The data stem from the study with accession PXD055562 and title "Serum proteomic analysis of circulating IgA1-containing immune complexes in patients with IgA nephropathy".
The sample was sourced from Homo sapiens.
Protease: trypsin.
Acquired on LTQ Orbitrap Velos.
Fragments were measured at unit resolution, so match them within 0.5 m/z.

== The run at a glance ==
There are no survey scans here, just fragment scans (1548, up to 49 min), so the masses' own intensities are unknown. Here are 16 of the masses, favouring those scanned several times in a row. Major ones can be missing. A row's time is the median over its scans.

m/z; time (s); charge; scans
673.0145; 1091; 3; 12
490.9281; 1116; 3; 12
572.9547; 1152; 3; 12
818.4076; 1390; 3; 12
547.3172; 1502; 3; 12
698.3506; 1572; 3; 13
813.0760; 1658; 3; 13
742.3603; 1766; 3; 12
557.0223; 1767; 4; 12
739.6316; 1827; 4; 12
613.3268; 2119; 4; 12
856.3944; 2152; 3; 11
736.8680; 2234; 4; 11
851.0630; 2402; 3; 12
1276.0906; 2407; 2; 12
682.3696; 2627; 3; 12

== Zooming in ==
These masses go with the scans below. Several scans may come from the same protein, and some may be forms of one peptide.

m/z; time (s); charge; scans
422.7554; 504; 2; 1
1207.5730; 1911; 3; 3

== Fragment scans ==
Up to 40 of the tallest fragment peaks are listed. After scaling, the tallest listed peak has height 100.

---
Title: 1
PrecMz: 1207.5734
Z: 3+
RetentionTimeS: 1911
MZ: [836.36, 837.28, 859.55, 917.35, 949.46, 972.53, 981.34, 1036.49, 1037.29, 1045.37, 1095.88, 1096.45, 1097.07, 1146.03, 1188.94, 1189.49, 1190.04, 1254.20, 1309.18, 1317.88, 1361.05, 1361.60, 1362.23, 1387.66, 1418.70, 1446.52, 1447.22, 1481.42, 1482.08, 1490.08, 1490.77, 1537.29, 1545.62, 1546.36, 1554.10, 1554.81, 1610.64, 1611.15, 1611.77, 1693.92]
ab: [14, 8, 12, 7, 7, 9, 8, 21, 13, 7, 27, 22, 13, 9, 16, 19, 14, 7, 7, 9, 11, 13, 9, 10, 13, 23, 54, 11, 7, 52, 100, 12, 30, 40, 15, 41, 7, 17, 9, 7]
Fragment ions: 836.36: y(8) | 949.46: y(9) | 1036.49: y(10) | 1387.66: y(13) | 859.55: y(16)²⁺ | 917.35: y(17)²⁺ | 981.34: y(18)²⁺ | 1045.37: y(19)²⁺ | 1095.88: y(20)²⁺ | 1146.03: y(21)²⁺ | 1189.49: y(22)²⁺ | 1317.88: y(24)²⁺ | 1361.60: y(25)²⁺ | 1446.52: y(27)²⁺ | 1490.08: y(28)²⁺ | 1554.10: y(29)²⁺ | 1611.15: y(30)²⁺ | 1693.92: b(32)²⁺ | 837.28: y(8)+i
Likeliest peptide: VDNALQSGNSQESVTEQDSKDSTYSLSSTLTLSK with an M+1 precursor
Probability: 90%
Protein: Immunoglobulin kappa light chain (P0DOX7) (or a close relative)

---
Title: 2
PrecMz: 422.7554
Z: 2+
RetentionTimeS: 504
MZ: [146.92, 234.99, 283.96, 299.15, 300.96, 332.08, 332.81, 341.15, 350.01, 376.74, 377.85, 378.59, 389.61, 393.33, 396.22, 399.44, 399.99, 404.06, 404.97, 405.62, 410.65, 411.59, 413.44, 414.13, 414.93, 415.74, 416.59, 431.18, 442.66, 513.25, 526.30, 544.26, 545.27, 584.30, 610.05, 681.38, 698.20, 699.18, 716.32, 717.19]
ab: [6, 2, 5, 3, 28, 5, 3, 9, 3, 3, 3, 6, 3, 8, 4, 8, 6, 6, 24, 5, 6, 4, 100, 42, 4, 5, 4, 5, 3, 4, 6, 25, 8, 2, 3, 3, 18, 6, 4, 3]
Fragment ions: 146.92: y(1) | 332.08: y(3) | 431.18: y(4) | 544.26: y(5) | 341.15: y(6)²⁺ | 300.96: b(2) | 513.25: b(4) | 698.20: b(6) | 396.22: b(3)-H2O | 413.44: p-H2O²⁺ | 545.27: y(5)+i | 699.18: b(6)+i
Likeliest peptide: YHLVGKK
Probability: 98%
Protein: C4b-binding protein beta chain (C4BPB, P20851)

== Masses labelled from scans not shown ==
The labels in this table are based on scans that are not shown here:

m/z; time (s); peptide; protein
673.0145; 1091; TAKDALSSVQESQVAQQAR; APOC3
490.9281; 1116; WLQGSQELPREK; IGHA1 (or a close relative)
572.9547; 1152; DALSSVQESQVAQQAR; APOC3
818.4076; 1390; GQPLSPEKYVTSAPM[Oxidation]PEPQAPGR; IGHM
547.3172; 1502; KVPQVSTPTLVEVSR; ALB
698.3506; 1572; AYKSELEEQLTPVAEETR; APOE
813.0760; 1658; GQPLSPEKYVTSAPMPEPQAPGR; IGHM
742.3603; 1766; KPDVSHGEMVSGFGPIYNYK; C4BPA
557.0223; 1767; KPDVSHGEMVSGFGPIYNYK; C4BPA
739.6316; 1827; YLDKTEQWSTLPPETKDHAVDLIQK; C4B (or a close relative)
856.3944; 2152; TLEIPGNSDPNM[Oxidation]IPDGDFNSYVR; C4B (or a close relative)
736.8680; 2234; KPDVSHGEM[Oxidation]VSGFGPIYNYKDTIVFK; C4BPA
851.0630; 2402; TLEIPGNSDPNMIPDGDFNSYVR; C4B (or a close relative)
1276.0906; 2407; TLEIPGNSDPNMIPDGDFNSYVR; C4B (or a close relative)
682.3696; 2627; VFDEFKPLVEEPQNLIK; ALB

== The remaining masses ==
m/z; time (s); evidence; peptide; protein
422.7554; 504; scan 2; YHLVGKK; C4BPB
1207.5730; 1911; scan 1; VDNALQSGNSQESVTEQDSKDSTYSLSSTLTLSK with an M+1 precursor; Immunoglobulin kappa light chain (P0DOX7) (or a close relative)
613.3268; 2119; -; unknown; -